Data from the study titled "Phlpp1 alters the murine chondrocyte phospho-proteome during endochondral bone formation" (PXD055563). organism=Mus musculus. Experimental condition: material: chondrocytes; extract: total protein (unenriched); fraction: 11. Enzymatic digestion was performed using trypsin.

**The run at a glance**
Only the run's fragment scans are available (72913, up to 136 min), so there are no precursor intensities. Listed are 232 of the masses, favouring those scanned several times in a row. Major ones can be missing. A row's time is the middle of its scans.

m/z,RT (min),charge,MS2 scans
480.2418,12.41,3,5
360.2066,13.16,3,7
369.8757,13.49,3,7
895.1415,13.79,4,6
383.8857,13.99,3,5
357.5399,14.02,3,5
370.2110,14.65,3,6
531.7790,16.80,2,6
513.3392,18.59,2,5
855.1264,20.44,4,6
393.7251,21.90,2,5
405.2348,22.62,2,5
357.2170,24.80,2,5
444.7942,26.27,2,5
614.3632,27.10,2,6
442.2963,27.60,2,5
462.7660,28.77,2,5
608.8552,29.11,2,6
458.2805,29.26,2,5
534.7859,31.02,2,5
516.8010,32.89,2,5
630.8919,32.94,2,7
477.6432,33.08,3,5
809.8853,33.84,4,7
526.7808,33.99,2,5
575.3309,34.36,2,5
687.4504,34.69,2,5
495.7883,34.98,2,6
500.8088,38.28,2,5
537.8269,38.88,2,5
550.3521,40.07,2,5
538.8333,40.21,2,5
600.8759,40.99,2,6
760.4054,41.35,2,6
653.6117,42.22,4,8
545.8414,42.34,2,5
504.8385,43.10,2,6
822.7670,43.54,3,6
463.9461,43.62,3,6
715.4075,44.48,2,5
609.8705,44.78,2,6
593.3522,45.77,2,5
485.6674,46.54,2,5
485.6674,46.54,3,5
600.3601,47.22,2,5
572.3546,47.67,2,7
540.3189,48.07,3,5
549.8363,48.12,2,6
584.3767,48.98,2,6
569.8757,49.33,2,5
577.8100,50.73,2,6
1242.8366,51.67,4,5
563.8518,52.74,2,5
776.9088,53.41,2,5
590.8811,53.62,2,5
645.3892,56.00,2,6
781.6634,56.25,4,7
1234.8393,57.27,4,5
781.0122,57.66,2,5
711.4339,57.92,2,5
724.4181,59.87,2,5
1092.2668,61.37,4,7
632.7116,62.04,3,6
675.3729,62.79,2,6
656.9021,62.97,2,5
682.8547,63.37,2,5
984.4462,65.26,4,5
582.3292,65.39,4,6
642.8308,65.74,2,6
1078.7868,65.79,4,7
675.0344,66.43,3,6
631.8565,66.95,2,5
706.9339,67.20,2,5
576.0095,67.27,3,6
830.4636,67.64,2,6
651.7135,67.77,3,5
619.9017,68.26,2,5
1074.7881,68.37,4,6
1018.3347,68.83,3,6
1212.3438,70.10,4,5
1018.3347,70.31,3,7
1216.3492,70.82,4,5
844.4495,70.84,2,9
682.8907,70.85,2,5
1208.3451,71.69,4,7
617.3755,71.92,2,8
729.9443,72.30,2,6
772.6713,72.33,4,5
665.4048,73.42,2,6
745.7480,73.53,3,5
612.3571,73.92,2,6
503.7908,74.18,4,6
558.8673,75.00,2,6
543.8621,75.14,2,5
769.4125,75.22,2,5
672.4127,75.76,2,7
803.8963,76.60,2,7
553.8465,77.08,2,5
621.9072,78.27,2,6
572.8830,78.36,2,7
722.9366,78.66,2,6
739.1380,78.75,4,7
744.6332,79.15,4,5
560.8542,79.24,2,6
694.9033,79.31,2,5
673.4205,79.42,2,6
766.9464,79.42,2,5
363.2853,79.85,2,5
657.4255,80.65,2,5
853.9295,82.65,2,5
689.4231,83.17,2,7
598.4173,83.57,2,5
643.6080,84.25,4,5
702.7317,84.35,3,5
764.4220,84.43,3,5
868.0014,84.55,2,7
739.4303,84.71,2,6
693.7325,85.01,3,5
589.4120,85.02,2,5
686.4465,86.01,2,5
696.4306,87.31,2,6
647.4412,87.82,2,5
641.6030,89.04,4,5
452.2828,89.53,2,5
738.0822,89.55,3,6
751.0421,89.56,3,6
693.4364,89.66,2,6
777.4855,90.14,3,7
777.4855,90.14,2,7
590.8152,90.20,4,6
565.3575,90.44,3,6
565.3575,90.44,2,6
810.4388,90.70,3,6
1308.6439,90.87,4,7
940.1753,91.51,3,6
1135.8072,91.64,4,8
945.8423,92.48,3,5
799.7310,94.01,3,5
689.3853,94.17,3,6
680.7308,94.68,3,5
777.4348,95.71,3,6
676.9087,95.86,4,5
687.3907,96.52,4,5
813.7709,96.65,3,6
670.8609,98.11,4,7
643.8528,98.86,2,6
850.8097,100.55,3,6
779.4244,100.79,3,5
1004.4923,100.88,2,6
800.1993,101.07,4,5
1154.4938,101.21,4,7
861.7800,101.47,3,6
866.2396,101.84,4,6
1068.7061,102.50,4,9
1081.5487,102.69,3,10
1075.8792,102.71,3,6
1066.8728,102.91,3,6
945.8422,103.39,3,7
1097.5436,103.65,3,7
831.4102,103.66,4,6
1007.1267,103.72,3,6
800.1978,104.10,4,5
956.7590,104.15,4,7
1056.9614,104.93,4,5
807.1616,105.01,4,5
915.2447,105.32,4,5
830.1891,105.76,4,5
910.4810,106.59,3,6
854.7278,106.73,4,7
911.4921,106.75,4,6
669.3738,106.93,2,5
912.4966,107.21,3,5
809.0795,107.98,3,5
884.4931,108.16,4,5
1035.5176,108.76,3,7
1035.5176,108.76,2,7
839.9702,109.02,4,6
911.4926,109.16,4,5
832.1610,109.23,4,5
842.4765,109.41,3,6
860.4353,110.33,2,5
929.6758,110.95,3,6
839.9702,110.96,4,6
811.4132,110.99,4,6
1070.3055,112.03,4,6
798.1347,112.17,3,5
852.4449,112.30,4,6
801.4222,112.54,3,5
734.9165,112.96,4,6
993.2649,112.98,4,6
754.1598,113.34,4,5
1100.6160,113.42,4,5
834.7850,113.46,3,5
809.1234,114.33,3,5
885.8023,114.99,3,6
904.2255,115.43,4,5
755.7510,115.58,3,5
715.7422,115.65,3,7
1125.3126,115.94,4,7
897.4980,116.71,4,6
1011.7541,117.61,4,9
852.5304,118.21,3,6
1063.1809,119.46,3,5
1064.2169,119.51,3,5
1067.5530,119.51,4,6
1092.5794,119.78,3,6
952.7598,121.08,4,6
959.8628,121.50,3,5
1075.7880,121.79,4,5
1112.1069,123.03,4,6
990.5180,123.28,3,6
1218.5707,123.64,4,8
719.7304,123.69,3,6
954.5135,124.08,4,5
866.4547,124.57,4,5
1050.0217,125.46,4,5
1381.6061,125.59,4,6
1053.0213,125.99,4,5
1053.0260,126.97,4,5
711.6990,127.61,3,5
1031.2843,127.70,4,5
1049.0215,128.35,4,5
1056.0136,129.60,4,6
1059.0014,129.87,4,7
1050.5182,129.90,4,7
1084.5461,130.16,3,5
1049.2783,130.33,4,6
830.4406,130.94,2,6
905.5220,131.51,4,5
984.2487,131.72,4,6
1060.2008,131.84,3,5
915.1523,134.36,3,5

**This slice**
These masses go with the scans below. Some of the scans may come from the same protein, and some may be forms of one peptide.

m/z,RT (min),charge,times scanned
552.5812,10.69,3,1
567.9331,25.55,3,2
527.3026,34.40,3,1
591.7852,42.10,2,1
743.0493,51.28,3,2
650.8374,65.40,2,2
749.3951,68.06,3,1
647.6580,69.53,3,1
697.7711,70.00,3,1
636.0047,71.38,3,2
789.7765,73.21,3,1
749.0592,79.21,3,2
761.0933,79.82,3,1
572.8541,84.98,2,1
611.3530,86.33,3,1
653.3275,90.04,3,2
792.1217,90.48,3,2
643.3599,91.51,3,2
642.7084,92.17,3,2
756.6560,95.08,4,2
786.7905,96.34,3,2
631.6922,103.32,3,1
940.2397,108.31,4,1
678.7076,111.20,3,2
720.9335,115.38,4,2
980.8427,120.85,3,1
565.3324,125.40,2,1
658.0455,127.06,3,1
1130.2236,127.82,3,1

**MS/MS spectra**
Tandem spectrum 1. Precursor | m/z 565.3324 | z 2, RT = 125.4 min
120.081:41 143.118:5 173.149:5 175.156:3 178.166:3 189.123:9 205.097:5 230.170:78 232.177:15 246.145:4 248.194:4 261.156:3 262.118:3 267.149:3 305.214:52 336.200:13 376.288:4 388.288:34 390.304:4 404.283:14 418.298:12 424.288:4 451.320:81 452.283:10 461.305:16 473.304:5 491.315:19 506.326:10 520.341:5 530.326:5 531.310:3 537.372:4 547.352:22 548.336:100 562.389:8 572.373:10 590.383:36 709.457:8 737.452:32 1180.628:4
Candidate sequences:
#1 [TMTpro]-VSVFFGGL (99%)
Labelled peaks: 120.081 is immonium F | 189.123 is y2 | 246.145 is y3 | 262.118 is internal FGG | 305.214 is intact tag | 376.288 is a1 | 404.283 is b1 | 473.304 is b2-H2O | 491.315 is b2 | 562.389 is a3 | 572.373 is b3-H2O | 590.383 is b3 | 709.457 is a4 | 737.452 is b4

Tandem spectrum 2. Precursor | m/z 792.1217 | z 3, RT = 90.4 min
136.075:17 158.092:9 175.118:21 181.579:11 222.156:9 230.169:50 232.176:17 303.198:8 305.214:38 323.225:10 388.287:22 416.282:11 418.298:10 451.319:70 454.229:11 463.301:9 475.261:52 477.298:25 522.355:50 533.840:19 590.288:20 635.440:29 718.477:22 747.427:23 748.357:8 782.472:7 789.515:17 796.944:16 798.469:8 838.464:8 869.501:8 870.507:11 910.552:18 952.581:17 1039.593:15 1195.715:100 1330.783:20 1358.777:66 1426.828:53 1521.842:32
Candidate sequences:
#1 [TMTpro]-K[TMTpro]SEIEYYAM[Oxidation]LAK[TMTpro] (99%)
Labelled peaks: 136.075 is immonium Y | 305.214 is intact tag | 451.319 is y1 | 477.298 is b3^2 | 522.355 is y2 | 533.840 is b4^2 | 635.440 is y3 | 718.477 is y4-CH4SO | 782.472 is y4 | 789.515 is y5-CH4SO | 796.944 is b8^2 | 952.581 is y6-CH4SO | 1195.715 is b5 | 1330.783 is a6 | 1358.777 is b6 | 1521.842 is b7

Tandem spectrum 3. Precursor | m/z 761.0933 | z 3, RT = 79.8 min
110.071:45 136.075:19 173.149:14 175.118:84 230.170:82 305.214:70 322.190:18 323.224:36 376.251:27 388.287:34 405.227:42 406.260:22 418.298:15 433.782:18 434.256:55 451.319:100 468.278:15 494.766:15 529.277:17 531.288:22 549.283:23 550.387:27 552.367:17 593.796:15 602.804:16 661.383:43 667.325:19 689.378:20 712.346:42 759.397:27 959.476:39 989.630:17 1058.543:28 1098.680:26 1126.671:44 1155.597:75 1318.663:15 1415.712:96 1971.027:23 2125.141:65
Candidate sequences:
#1 [TMTpro]-EK[TMTpro]PYPVAEVEQLDR (99%)
Labelled peaks: 136.075 is immonium Y | 175.118 is y1 | 305.214 is intact tag | 406.260 is a1 | 433.782 is b2^2 | 434.256 is b1 | 531.288 is y4 | 759.397 is y6 | 959.476 is y8 | 1058.543 is y9 | 1098.680 is a4 | 1126.671 is b4 | 1155.597 is y10 | 1318.663 is y11 | 1415.712 is y12

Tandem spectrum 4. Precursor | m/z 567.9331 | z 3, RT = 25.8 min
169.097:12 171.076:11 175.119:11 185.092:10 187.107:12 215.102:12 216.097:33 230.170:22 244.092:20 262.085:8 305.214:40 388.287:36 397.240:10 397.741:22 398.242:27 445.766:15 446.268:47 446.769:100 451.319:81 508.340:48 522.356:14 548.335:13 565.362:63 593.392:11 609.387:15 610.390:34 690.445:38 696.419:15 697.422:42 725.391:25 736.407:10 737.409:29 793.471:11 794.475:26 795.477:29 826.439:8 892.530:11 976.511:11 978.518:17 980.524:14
Candidate sequences:
#1 VDC[Carbamidomethyl]TANTNTC[Carbamidomethyl]NK[TMTpro] (90%)
Labelled peaks: 187.107 is a2 | 215.102 is b2 | 305.214 is intact tag | 451.319 is y1 | 548.335 is y2-NH3 | 565.362 is y2 | 725.391 is y3 | 826.439 is y4

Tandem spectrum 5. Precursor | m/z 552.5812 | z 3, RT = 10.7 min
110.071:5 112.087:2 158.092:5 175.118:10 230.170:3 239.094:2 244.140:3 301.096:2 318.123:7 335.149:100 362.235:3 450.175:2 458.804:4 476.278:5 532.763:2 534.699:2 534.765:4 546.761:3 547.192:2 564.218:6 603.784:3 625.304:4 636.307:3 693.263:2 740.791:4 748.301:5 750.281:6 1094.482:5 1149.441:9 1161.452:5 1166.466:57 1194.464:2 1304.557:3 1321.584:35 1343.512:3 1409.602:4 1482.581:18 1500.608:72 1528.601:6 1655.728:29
Candidate sequences:
#1 [TMTpro]-GNC[Carbamidomethyl]NRGENDC[Carbamidomethyl]R (99%)
Labelled peaks: 112.087 is immonium R-NH3 | 158.092 is y1-NH3 | 175.118 is y1 | 318.123 is y2-NH3 | 335.149 is y2 | 362.235 is b1 | 450.175 is y3 | 476.278 is b2 | 546.761 is b7^2 | 547.192 is y4-NH3 | 564.218 is y4 | 603.784 is b8^2 | 636.307 is b3 | 693.263 is y5 | 750.281 is y6 | 1304.557 is b9-NH3 | 1321.584 is b9 | 1655.728 is precursor

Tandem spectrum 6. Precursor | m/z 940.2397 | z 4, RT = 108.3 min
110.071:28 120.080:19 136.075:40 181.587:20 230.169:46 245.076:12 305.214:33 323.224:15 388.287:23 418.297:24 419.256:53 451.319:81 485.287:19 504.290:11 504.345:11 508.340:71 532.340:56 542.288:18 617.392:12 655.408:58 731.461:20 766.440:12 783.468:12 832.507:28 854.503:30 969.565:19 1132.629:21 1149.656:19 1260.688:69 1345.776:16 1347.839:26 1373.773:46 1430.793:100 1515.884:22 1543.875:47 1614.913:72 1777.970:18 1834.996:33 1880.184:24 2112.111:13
Candidate sequences:
#1 [TMTpro]-LLAETHYQLGLAYGYNSQYDEAVAQFGK[TMTpro] (99%)
Labelled peaks: 110.071 is immonium H | 120.080 is immonium F | 136.075 is immonium Y | 245.076 is internal DE | 305.214 is intact tag | 418.297 is b1 | 451.319 is y1 | 485.287 is b6^2 | 504.290 is y7-NH3^2 | 508.340 is y2 | 655.408 is y3 | 731.461 is b4 | 766.440 is y4-NH3 | 783.468 is y4 | 832.507 is b5 | 854.503 is y5 | 969.565 is b6 | 1132.629 is b7 | 1260.688 is b8 | 1345.776 is a9 | 1373.773 is b9 | 1430.793 is b10 | 1515.884 is a11 | 1543.875 is b11 | 1614.913 is b12 | 1777.970 is b13 | 1834.996 is b14 | 2112.111 is b16

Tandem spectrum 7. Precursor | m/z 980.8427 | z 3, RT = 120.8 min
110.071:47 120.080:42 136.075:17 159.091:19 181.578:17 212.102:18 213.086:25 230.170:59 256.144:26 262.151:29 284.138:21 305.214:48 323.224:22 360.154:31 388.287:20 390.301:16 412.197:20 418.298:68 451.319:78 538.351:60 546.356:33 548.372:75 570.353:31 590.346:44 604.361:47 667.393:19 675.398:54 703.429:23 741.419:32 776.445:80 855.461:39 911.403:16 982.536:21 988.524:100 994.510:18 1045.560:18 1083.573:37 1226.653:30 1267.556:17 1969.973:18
Candidate sequences:
#1 [TMTpro]-LQETPDPWQSLDPFDSLESK[TMTpro] (99%)
Labelled peaks: 120.080 is immonium F | 159.091 is immonium W | 213.086 is internal PD | 256.144 is internal PW-CO | 284.138 is internal PW | 305.214 is intact tag | 360.154 is internal DPF | 390.301 is a1 | 412.197 is internal PWQ | 418.298 is b1 | 451.319 is y1 | 538.351 is y2 | 546.356 is b2 | 667.393 is y3 | 675.398 is b3 | 776.445 is b4 | 982.536 is y6 | 988.524 is b6 | 1226.653 is y8

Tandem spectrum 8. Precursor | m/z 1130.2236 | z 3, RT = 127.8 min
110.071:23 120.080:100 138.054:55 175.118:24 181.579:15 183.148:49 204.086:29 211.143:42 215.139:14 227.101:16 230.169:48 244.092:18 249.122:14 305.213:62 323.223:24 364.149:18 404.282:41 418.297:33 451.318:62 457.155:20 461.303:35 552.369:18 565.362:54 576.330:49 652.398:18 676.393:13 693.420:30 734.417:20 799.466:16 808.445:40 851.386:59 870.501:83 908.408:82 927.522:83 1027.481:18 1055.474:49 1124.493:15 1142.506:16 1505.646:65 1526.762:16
Candidate sequences:
#1 [TMTpro]-GVDC[Carbamidomethyl]DGFSTFDVPIFTEEFLDQNK[TMTpro] (90%)
Labelled peaks: 120.080 is immonium F | 183.148 is internal PI-CO | 211.143 is internal PI | 244.092 is internal DQ | 249.122 is internal TF | 305.213 is intact tag | 364.149 is internal TFD | 451.318 is y1 | 461.303 is b2 | 565.362 is y2 | 576.330 is b3 | 676.393 is y3-NH3 | 693.420 is y3 | 808.445 is y4 | 851.386 is b5 | 908.408 is b6 | 1027.481 is a7 | 1055.474 is b7 | 1124.493 is b8-H2O | 1142.506 is b8 | 1505.646 is b11

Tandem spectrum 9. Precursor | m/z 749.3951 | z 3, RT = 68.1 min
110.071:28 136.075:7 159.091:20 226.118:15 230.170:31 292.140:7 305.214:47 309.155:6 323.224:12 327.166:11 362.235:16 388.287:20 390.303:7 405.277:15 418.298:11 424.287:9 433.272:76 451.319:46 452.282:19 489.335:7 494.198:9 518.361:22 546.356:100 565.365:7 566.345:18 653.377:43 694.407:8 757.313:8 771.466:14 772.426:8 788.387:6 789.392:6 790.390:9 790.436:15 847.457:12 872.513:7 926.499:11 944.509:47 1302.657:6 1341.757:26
Candidate sequences:
#1 [TMTpro]-GAIPQTWEDPGHSDK[TMTpro] (99%)
Labelled peaks: 110.071 is immonium H | 159.091 is immonium W | 226.118 is internal PQ | 292.140 is internal PGH | 305.214 is intact tag | 309.155 is internal PQT-H2O | 327.166 is internal PQT | 362.235 is b1 | 405.277 is a2 | 433.272 is b2 | 451.319 is y1 | 494.198 is internal PGHSD | 518.361 is a3 | 546.356 is b3 | 566.345 is y2 | 653.377 is y3 | 757.313 is internal PQTWED | 771.466 is b5 | 772.426 is y4-H2O | 790.436 is y4 | 847.457 is y5 | 872.513 is b6 | 926.499 is y6-H2O | 944.509 is y6 | 1302.657 is b9

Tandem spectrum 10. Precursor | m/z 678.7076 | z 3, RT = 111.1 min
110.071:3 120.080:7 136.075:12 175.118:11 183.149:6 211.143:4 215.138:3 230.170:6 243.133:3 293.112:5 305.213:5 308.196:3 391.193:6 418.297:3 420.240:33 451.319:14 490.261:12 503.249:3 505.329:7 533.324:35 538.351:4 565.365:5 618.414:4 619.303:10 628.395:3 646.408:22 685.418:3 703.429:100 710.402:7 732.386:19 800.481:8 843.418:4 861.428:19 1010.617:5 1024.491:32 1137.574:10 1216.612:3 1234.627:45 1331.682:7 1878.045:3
Candidate sequences:
#1 [TMTpro]-DILGPPLYELEVSER (99%)
Labelled peaks: 136.075 is immonium Y | 175.118 is y1 | 183.149 is internal PL-CO | 211.143 is internal PL | 215.138 is internal EL-CO | 243.133 is internal EL | 293.112 is internal YE | 305.213 is intact tag | 308.196 is internal PPL | 391.193 is y3 | 420.240 is b1 | 490.261 is y4 | 503.249 is internal PLYE | 505.329 is a2 | 533.324 is b2 | 618.414 is a3 | 619.303 is y5 | 628.395 is b3-H2O | 646.408 is b3 | 685.418 is b4-H2O | 703.429 is b4 | 732.386 is y6 | 800.481 is b5 | 843.418 is y7-H2O | 861.428 is y7 | 1010.617 is b7 | 1024.491 is y8 | 1137.574 is y9 | 1216.612 is y10-H2O | 1234.627 is y10 | 1331.682 is y11

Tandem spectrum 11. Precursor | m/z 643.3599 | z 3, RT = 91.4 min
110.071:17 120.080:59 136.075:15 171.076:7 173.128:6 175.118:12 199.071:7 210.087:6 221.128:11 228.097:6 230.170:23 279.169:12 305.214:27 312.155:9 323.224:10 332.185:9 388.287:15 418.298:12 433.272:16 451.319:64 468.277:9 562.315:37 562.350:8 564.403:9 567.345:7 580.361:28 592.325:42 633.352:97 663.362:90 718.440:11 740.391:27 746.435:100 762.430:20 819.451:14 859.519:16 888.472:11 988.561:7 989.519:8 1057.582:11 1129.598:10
Candidate sequences:
#1 [TMTpro]-QEALIESLC[Carbamidomethyl]EK[TMTpro] (99%)
Labelled peaks: 305.214 is intact tag | 433.272 is b1 | 451.319 is y1 | 562.315 is b2 | 562.350 is y2-H2O | 580.361 is y2 | 633.352 is b3 | 718.440 is a4 | 740.391 is y3 | 746.435 is b4 | 859.519 is b5 | 988.561 is b6 | 1057.582 is b7-H2O

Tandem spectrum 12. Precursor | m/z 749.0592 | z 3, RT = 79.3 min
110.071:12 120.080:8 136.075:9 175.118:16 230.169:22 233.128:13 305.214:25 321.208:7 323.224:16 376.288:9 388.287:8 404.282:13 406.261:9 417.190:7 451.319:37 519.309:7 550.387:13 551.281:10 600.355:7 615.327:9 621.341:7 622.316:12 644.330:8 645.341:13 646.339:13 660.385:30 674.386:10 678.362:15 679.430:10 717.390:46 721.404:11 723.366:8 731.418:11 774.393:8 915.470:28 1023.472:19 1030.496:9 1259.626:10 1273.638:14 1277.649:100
Candidate sequences:
#1 [TMTpro]-MDATANDVPSPYEVK[TMTpro] (99%)
Labelled peaks: 136.075 is immonium Y | 305.214 is intact tag | 451.319 is y1 | 550.387 is y2 | 551.281 is b2 | 622.316 is b3 | 679.430 is y3 | 723.366 is b4 | 1023.472 is b7

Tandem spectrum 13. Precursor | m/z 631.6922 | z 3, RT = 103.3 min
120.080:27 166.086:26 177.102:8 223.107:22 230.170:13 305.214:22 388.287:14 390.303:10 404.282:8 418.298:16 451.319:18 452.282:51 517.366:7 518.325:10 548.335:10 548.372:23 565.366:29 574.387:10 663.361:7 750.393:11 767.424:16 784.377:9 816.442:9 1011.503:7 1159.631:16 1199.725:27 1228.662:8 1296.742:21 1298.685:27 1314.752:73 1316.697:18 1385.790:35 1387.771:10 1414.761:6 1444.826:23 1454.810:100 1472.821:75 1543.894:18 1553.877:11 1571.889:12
Candidate sequences:
#1 [TMTpro]-FISDK[TMTpro]DASVVGF (99%)
Labelled peaks: 120.080 is immonium F | 166.086 is y1 | 223.107 is y2 | 305.214 is intact tag | 452.282 is b1 | 548.335 is internal DK[TMTpro] | 565.366 is b2 | 663.361 is internal DK[TMTpro]D | 750.393 is internal SDK[TMTpro]D | 767.424 is b4 | 1199.725 is b5 | 1296.742 is b6-H2O | 1314.752 is b6 | 1385.790 is b7 | 1444.826 is a8 | 1454.810 is b8-H2O | 1472.821 is b8 | 1543.894 is a9 | 1553.877 is b9-H2O | 1571.889 is b9

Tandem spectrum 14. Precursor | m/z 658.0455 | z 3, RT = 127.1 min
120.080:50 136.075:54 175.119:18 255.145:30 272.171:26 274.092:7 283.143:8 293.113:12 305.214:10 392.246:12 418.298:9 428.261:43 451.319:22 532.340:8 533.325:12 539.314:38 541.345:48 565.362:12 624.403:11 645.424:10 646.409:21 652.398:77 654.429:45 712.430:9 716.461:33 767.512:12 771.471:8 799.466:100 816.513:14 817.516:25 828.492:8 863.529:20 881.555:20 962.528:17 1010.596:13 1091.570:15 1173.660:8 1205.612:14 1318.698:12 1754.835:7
Candidate sequences:
#1 [TMTpro]-SFIFYENLLLGVPR (99%)
Labelled peaks: 120.080 is immonium F | 136.075 is immonium Y | 175.119 is y1 | 255.145 is y2-NH3 | 272.171 is y2 | 293.113 is internal YE | 305.214 is intact tag | 392.246 is b1 | 428.261 is y4 | 539.314 is b2 | 541.345 is y5 | 624.403 is a3 | 652.398 is b3 | 654.429 is y6 | 767.512 is y7 | 771.471 is a4 | 799.466 is b4 | 881.555 is y8 | 962.528 is b5 | 1010.596 is y9 | 1091.570 is b6 | 1173.660 is y10 | 1205.612 is b7 | 1318.698 is b8

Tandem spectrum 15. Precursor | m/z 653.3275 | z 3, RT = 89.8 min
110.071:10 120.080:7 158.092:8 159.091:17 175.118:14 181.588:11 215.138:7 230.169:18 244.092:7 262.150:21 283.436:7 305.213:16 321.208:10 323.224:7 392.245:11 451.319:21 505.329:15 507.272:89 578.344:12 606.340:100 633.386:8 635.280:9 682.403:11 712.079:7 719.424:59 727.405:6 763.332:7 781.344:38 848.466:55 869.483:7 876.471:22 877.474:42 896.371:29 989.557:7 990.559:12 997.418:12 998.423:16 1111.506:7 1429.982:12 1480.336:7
Candidate sequences:
#1 [TMTpro]-SDVLELTDENFESR (99%)
Labelled peaks: 120.080 is immonium F | 158.092 is y1-NH3 | 175.118 is y1 | 215.138 is internal LT | 244.092 is internal EN | 262.150 is y2 | 305.213 is intact tag | 392.245 is b1 | 507.272 is b2 | 578.344 is a3 | 606.340 is b3 | 635.280 is y5-NH3 | 719.424 is b4 | 763.332 is y6-H2O | 781.344 is y6 | 848.466 is b5 | 896.371 is y7 | 997.418 is y8

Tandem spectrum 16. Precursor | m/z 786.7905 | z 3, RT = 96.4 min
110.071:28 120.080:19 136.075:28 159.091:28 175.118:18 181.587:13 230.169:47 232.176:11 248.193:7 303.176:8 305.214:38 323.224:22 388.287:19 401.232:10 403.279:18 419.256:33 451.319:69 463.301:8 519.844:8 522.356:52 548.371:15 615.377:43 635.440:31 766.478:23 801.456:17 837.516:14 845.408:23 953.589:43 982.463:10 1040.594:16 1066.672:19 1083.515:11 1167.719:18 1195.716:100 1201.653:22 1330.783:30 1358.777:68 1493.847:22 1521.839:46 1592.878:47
Compared with scan 2, the neutral mass is about 15.99 Da lighter. Shared peaks include that scan's b5, b6, b7, y1, y2 and y3. Shifted by that mass: scan 2's y4 to 766.478.
Candidate sequences:
#1 [TMTpro]-K[TMTpro]SEIEYYAMLAK[TMTpro] (99%)
Labelled peaks: 136.075 is immonium Y | 305.214 is intact tag | 451.319 is y1 | 522.356 is y2 | 635.440 is y3 | 766.478 is y4 | 837.516 is y5 | 953.589 is b3 | 1066.672 is b4 | 1167.719 is a5 | 1195.716 is b5 | 1330.783 is a6 | 1358.777 is b6 | 1493.847 is a7 | 1521.839 is b7 | 1592.878 is b8

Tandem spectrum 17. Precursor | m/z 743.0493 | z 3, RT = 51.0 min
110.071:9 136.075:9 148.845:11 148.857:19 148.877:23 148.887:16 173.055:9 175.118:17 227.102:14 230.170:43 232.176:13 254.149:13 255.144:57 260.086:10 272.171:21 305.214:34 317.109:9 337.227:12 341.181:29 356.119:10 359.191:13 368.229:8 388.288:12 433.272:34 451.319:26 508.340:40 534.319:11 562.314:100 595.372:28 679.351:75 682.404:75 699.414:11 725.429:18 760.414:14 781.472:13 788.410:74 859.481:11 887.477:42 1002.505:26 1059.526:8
Candidate sequences:
#1 [TMTpro]-QEPEVN[Deamidated]GGSGDAVSSGK[TMTpro] (99%)
Labelled peaks: 173.055 is internal N[Deamidated]G | 227.102 is internal EP | 260.086 is internal SGD | 305.214 is intact tag | 317.109 is internal N[Deamidated]GGS | 433.272 is b1 | 451.319 is y1 | 508.340 is y2 | 534.319 is a2 | 562.314 is b2 | 595.372 is y3 | 682.404 is y4 | 760.414 is a4 | 781.472 is y5 | 788.410 is b4 | 859.481 is a5 | 887.477 is b5 | 1002.505 is b6 | 1059.526 is b7

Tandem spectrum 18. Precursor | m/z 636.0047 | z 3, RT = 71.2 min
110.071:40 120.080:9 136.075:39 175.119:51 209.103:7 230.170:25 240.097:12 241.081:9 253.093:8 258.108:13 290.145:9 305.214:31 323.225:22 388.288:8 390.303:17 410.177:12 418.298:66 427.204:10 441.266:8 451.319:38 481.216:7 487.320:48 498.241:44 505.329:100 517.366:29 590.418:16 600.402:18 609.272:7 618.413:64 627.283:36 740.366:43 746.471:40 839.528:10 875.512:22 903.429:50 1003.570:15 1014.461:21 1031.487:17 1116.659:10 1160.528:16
Candidate sequences:
#1 [TMTpro]-LSLQEQYLEAHDR (99%)
Labelled peaks: 110.071 is immonium H | 136.075 is immonium Y | 175.119 is y1 | 209.103 is internal AH | 240.097 is internal QE-H2O | 253.093 is internal HD | 258.108 is internal QE | 290.145 is y2 | 305.214 is intact tag | 390.303 is a1 | 410.177 is y3-NH3 | 418.298 is b1 | 427.204 is y3 | 481.216 is y4-NH3 | 487.320 is b2-H2O | 498.241 is y4 | 505.329 is b2 | 590.418 is a3 | 600.402 is b3-H2O | 609.272 is y5-H2O | 618.413 is b3 | 627.283 is y5 | 740.366 is y6 | 746.471 is b4 | 875.512 is b5 | 903.429 is y7 | 1003.570 is b6 | 1014.461 is y8-NH3 | 1031.487 is y8 | 1160.528 is y9

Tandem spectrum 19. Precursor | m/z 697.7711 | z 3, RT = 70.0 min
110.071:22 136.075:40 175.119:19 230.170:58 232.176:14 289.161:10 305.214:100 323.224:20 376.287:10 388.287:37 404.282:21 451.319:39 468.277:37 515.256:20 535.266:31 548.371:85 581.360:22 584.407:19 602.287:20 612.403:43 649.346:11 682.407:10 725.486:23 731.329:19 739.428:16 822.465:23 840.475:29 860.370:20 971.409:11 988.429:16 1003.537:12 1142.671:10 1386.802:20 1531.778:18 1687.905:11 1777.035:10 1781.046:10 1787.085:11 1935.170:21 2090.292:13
Candidate sequences:
#1 [TMTpro]-PPIIQEEK[TMTpro]PK[TMTpro] (80%)
Labelled peaks: 305.214 is intact tag | 451.319 is y1 | 548.371 is y2 | 584.407 is a3 | 612.403 is b3 | 725.486 is b4

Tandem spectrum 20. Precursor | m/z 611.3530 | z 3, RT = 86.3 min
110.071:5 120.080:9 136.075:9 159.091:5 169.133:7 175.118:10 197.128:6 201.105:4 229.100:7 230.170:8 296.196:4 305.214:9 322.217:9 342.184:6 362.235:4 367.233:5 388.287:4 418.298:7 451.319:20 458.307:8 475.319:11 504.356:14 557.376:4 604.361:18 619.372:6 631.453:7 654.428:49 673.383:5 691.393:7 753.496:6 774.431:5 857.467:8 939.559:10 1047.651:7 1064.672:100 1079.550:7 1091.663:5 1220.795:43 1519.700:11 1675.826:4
Candidate sequences:
#1 [TMTpro]-GLESTTGEVPVVAIR (99%)
Labelled peaks: 175.118 is y1 | 296.196 is internal VPV | 305.214 is intact tag | 362.235 is b1 | 367.233 is internal PVVA | 458.307 is y4 | 475.319 is b2 | 557.376 is y5 | 604.361 is b3 | 654.428 is y6 | 673.383 is b4-H2O | 691.393 is b4 | 753.496 is y7 | 774.431 is b5-H2O | 939.559 is y9 | 1079.550 is b8

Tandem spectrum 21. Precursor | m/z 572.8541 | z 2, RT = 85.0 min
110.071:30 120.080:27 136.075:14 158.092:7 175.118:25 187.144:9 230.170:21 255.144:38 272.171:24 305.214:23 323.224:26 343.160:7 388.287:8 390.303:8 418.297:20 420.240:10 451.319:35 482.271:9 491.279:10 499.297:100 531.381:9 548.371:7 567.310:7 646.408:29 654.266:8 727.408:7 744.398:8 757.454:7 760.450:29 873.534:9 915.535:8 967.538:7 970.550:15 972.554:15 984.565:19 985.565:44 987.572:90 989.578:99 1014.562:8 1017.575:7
Candidate sequences:
#1 [TMTpro]-LLDNLPR (50%)
#2 [TMTpro]-LLDNIPR (50%)
These differ only by I and L, which have the same mass.
Labelled peaks, taking the likeliest candidate: 158.092 is y1-NH3 | 175.118 is y1 | 255.144 is y2-NH3 | 272.171 is y2 | 305.214 is intact tag | 343.160 is internal LDN | 390.303 is a1 | 418.297 is b1 | 482.271 is y4-NH3 | 499.297 is y4 | 531.381 is b2 | 646.408 is b3 | 727.408 is y6 | 760.450 is b4 | 873.534 is b5

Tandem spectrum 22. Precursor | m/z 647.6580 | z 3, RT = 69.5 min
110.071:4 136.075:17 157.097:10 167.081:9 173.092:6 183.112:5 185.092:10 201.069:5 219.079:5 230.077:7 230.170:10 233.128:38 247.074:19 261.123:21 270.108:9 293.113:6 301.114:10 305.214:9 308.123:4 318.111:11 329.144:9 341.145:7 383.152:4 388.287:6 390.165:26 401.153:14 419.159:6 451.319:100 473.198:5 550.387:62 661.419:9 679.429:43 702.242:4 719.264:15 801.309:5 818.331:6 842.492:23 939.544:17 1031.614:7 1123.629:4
Against scan 12, this peptide measures about 304.20 Da lighter. The peaks in common include that scan's y1, y2 and y3. Shifted by that mass: that scan's b2 to 247.074, b3 to 318.111, b4 to 419.159, b7 to 719.264.
Candidate sequences:
#1 MDATANDVPSPYEVK[TMTpro] (99%)
Labelled peaks: 136.075 is immonium Y | 157.097 is internal PS-CO | 167.081 is internal PS-H2O | 173.092 is internal AT | 185.092 is internal PS | 219.079 is a2 | 230.077 is internal ND | 233.128 is internal PY-CO | 247.074 is b2 | 261.123 is internal PY | 293.113 is internal YE | 301.114 is internal AND | 305.214 is intact tag | 318.111 is b3 | 329.144 is internal NDV | 390.165 is internal PYE | 419.159 is b4 | 451.319 is y1 | 550.387 is y2 | 661.419 is y3-H2O | 679.429 is y3 | 702.242 is b7-NH3 | 719.264 is b7 | 801.309 is b8-NH3 | 818.331 is b8 | 842.492 is y4 | 939.544 is y5 | 1123.629 is y7

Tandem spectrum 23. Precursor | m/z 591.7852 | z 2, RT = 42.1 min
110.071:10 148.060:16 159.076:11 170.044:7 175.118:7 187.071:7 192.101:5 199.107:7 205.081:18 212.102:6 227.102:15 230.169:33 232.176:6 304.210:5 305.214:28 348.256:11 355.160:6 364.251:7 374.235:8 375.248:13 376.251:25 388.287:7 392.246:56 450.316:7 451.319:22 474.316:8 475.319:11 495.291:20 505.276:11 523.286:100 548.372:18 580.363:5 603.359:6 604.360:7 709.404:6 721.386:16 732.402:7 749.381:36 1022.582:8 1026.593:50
Candidate sequences:
#1 [TMTpro]-SMPEQTGE (99%)
Labelled peaks: 148.060 is y1 | 159.076 is internal TG | 187.071 is y2-H2O | 199.107 is internal PE-CO | 205.081 is y2 | 227.102 is internal PE | 305.214 is intact tag | 355.160 is internal PEQ | 364.251 is a1 | 392.246 is b1 | 495.291 is a2 | 505.276 is b2-H2O | 523.286 is b2 | 721.386 is a4 | 749.381 is b4

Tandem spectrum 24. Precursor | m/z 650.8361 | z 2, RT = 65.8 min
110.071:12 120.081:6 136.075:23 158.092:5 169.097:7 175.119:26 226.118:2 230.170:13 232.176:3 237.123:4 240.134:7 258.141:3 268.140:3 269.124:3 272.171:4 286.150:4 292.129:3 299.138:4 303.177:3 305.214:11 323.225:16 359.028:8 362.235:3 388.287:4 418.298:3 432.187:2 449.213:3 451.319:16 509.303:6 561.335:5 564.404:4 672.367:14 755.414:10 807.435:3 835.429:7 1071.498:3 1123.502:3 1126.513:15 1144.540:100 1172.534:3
Candidate sequences:
#1 [TMTpro]-GFYYYQR (99%)
Labelled peaks: 120.081 is immonium F | 136.075 is immonium Y | 158.092 is y1-NH3 | 175.119 is y1 | 286.150 is y2-NH3 | 303.177 is y2 | 305.214 is intact tag | 362.235 is b1 | 449.213 is y3-NH3 | 509.303 is b2 | 672.367 is b3 | 807.435 is a4 | 835.429 is b4

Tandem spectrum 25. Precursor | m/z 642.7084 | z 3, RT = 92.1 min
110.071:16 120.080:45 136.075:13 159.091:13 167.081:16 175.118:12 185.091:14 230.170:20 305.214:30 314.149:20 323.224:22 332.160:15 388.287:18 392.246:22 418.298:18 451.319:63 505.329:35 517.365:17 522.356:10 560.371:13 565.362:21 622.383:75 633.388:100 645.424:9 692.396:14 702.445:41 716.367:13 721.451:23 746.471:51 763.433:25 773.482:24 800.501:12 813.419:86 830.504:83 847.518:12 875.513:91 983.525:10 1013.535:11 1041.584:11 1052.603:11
Candidate sequences:
#1 [TMTpro]-LVAGGAGLAVPGGLGEQR (99%)
Labelled peaks: 175.118 is y1 | 305.214 is intact tag | 418.298 is b1 | 517.365 is b2 | 645.424 is b4 | 702.445 is b5 | 716.367 is y7 | 773.482 is b6 | 813.419 is y8 | 830.504 is b7 | 983.525 is y10

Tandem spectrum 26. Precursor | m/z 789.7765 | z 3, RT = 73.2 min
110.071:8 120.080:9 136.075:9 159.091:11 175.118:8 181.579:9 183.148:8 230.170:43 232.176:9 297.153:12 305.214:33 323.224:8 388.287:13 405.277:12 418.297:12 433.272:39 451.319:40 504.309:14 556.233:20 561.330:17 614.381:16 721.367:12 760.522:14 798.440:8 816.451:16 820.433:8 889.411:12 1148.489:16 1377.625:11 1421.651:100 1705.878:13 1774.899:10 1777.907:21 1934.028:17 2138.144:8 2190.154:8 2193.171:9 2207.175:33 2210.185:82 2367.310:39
Candidate sequences:
#1 [TMTpro]-QAGPASVPLRTEEEFK[TMTpro] (90%)
Labelled peaks: 120.080 is immonium F | 305.214 is intact tag | 405.277 is a1 | 433.272 is b1 | 451.319 is y1 | 504.309 is b2 | 561.330 is b3 | 798.440 is b6-H2O | 816.451 is b6 | 2367.310 is precursor

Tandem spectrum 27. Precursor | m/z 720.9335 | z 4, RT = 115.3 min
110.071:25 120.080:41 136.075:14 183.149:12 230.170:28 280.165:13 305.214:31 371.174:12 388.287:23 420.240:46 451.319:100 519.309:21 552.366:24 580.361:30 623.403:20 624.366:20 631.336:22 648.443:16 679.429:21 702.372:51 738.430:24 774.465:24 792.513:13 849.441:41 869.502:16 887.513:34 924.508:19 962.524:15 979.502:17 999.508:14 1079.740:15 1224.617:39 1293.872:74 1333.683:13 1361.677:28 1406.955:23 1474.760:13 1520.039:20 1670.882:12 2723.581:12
Candidate sequences:
#1 [TMTpro]-DPNAFLFDHLLTLK[TMTpro]PVK[TMTpro] (99%)
Labelled peaks: 110.071 is immonium H | 120.080 is immonium F | 305.214 is intact tag | 420.240 is b1 | 451.319 is y1 | 631.336 is b3 | 702.372 is b4 | 849.441 is b5 | 962.524 is b6 | 1079.740 is y4 | 1224.617 is b8 | 1293.872 is y6 | 1333.683 is a9 | 1361.677 is b9 | 1406.955 is y7 | 1474.760 is b10 | 1520.039 is y8 | 1670.882 is b12-H2O

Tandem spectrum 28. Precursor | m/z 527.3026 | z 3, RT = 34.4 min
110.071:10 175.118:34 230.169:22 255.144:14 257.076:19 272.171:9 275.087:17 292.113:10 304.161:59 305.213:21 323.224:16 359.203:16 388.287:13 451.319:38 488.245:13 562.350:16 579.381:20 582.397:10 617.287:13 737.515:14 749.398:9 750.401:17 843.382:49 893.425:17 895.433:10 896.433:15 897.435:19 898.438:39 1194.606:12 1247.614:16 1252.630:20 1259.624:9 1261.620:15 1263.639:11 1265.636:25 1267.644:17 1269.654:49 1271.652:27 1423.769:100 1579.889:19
Candidate sequences:
#1 [TMTpro]-K[TMTpro]PEEESPR (99%)
Labelled peaks: 175.118 is y1 | 255.144 is y2-NH3 | 272.171 is y2 | 305.213 is intact tag | 359.203 is y3 | 488.245 is y4 | 617.287 is y5 | 737.515 is b1 | 843.382 is y7 | 1579.889 is precursor

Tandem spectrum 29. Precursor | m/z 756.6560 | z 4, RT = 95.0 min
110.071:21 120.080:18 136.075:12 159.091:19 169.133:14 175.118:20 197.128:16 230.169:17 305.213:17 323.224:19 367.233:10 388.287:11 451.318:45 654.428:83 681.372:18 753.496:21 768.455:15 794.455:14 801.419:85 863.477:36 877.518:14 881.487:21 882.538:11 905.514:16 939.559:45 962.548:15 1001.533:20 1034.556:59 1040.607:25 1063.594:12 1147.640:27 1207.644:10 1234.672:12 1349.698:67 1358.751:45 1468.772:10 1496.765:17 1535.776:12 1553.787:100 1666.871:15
Compared with scan 20, the neutral mass is about 1191.56 Da heavier. Shared peaks include that scan's y1, y6, y7 and y9. Shifted by that mass: that scan's b1 to 1553.787 (b11 here), b2 to 1666.871 (b12 here).
Candidate sequences:
#1 K[TMTpro]TFSHELSDFGLESTTGEVPVVAIR (99%)
Labelled peaks: 110.071 is immonium H | 120.080 is immonium F | 169.133 is internal VP-CO | 175.118 is y1 | 197.128 is internal VP | 305.213 is intact tag | 367.233 is internal PVVA | 654.428 is y6 | 753.496 is y7 | 768.455 is b4 | 877.518 is a5 | 882.538 is y8 | 905.514 is b5 | 939.559 is y9 | 1034.556 is b6 | 1040.607 is y10 | 1147.640 is b7 | 1234.672 is b8 | 1349.698 is b9 | 1468.772 is a10 | 1496.765 is b10 | 1535.776 is b11-H2O | 1553.787 is b11 | 1666.871 is b12

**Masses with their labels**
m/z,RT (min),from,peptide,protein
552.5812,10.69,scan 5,[TMTpro]-GNC[Carbamidomethyl]NRGENDC[Carbamidomethyl]R,Mbnl1
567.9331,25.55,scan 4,VDC[Carbamidomethyl]TANTNTC[Carbamidomethyl]NK[TMTpro],Pdia3
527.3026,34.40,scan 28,[TMTpro]-K[TMTpro]PEEESPR,Nasp
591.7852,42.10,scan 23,[TMTpro]-SMPEQTGE,Rpl30
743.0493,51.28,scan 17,[TMTpro]-QEPEVN[Deamidated]GGSGDAVSSGK[TMTpro],Nasp
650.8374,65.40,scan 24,[TMTpro]-GFYYYQR,Opa1
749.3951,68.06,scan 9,[TMTpro]-GAIPQTWEDPGHSDK[TMTpro],Ppa1
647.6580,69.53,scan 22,MDATANDVPSPYEVK[TMTpro],Pdia3
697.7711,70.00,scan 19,[TMTpro]-PPIIQEEK[TMTpro]PK[TMTpro] (uncertain),"Pdia3, if the peptide is right"
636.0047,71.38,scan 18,[TMTpro]-LSLQEQYLEAHDR,Nasp
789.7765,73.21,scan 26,[TMTpro]-QAGPASVPLRTEEEFK[TMTpro],Pdia3
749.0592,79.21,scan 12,[TMTpro]-MDATANDVPSPYEVK[TMTpro],Pdia3
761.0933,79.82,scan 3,[TMTpro]-EK[TMTpro]PYPVAEVEQLDR,Lonp2
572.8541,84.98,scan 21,[TMTpro]-LLDNLPR (I or L uncertain),Lonp2 (or a close relative)
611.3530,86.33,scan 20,[TMTpro]-GLESTTGEVPVVAIR,Pdia3
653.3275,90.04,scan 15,[TMTpro]-SDVLELTDENFESR,Pdia3
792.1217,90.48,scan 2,[TMTpro]-K[TMTpro]SEIEYYAM[Oxidation]LAK[TMTpro],Rpl30
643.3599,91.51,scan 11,[TMTpro]-QEALIESLC[Carbamidomethyl]EK[TMTpro],Eif3m
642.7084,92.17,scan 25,[TMTpro]-LVAGGAGLAVPGGLGEQR,Pkd2
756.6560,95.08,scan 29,K[TMTpro]TFSHELSDFGLESTTGEVPVVAIR,Pdia3
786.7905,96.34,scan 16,[TMTpro]-K[TMTpro]SEIEYYAMLAK[TMTpro],Rpl30
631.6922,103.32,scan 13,[TMTpro]-FISDK[TMTpro]DASVVGF,Pdia3
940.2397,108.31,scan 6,[TMTpro]-LLAETHYQLGLAYGYNSQYDEAVAQFGK[TMTpro],Nasp
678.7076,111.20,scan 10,[TMTpro]-DILGPPLYELEVSER,Lonp2
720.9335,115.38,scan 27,[TMTpro]-DPNAFLFDHLLTLK[TMTpro]PVK[TMTpro],Eif3m
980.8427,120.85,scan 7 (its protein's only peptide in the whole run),[TMTpro]-LQETPDPWQSLDPFDSLESK[TMTpro],Ncaph2 (rests on one peptide)
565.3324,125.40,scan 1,[TMTpro]-VSVFFGGL,Ddx39a
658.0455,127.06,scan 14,[TMTpro]-SFIFYENLLLGVPR,Pkd2
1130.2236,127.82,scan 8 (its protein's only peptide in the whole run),[TMTpro]-GVDC[Carbamidomethyl]DGFSTFDVPIFTEEFLDQNK[TMTpro],Hmg20b (rests on one peptide)

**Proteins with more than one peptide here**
- Scans 2, 16 and 23: 2 peptides of Large ribosomal subunit protein eL30 (Rpl30, P62889). These scans cover residues 57-68 and 107-114 of its 115 residues.
- Scans 3, 10 and 21: 3 peptides of Lon protease homolog 2, peroxisomal (Lonp2, Q9DBN5). These scans cover residues 116-129, 174-180 and 636-650 of its 852 residues. 1 of the peptides could also come from a close relative.
- Scans 4, 12, 13, 15, 20, 22, 26 and 29: 7 peptides of Protein disulfide-isomerase A3 (Pdia3, P27773). These scans cover residues 25-38, 83-94, 131-146, 148-159, 305-329 and 434-448 of its 505 residues. Scan 19 may belong here too.
- Scans 6, 17, 18 and 28: 4 peptides of Nuclear autoantigenic sperm protein (Nasp, Q99MD9). These scans cover residues 555-595, 707-714 and 723-739 of its 773 residues.
- Scans 11 and 27: 2 peptides of Eukaryotic translation initiation factor 3 subunit M (Eif3m, Q99JX4). These scans cover residues 79-89 and 214-230 of its 374 residues.
- Scans 14 and 25: 2 peptides of Polycystin-2 (Pkd2, O35245). These scans cover residues 29-46 and 305-318 of its 966 residues.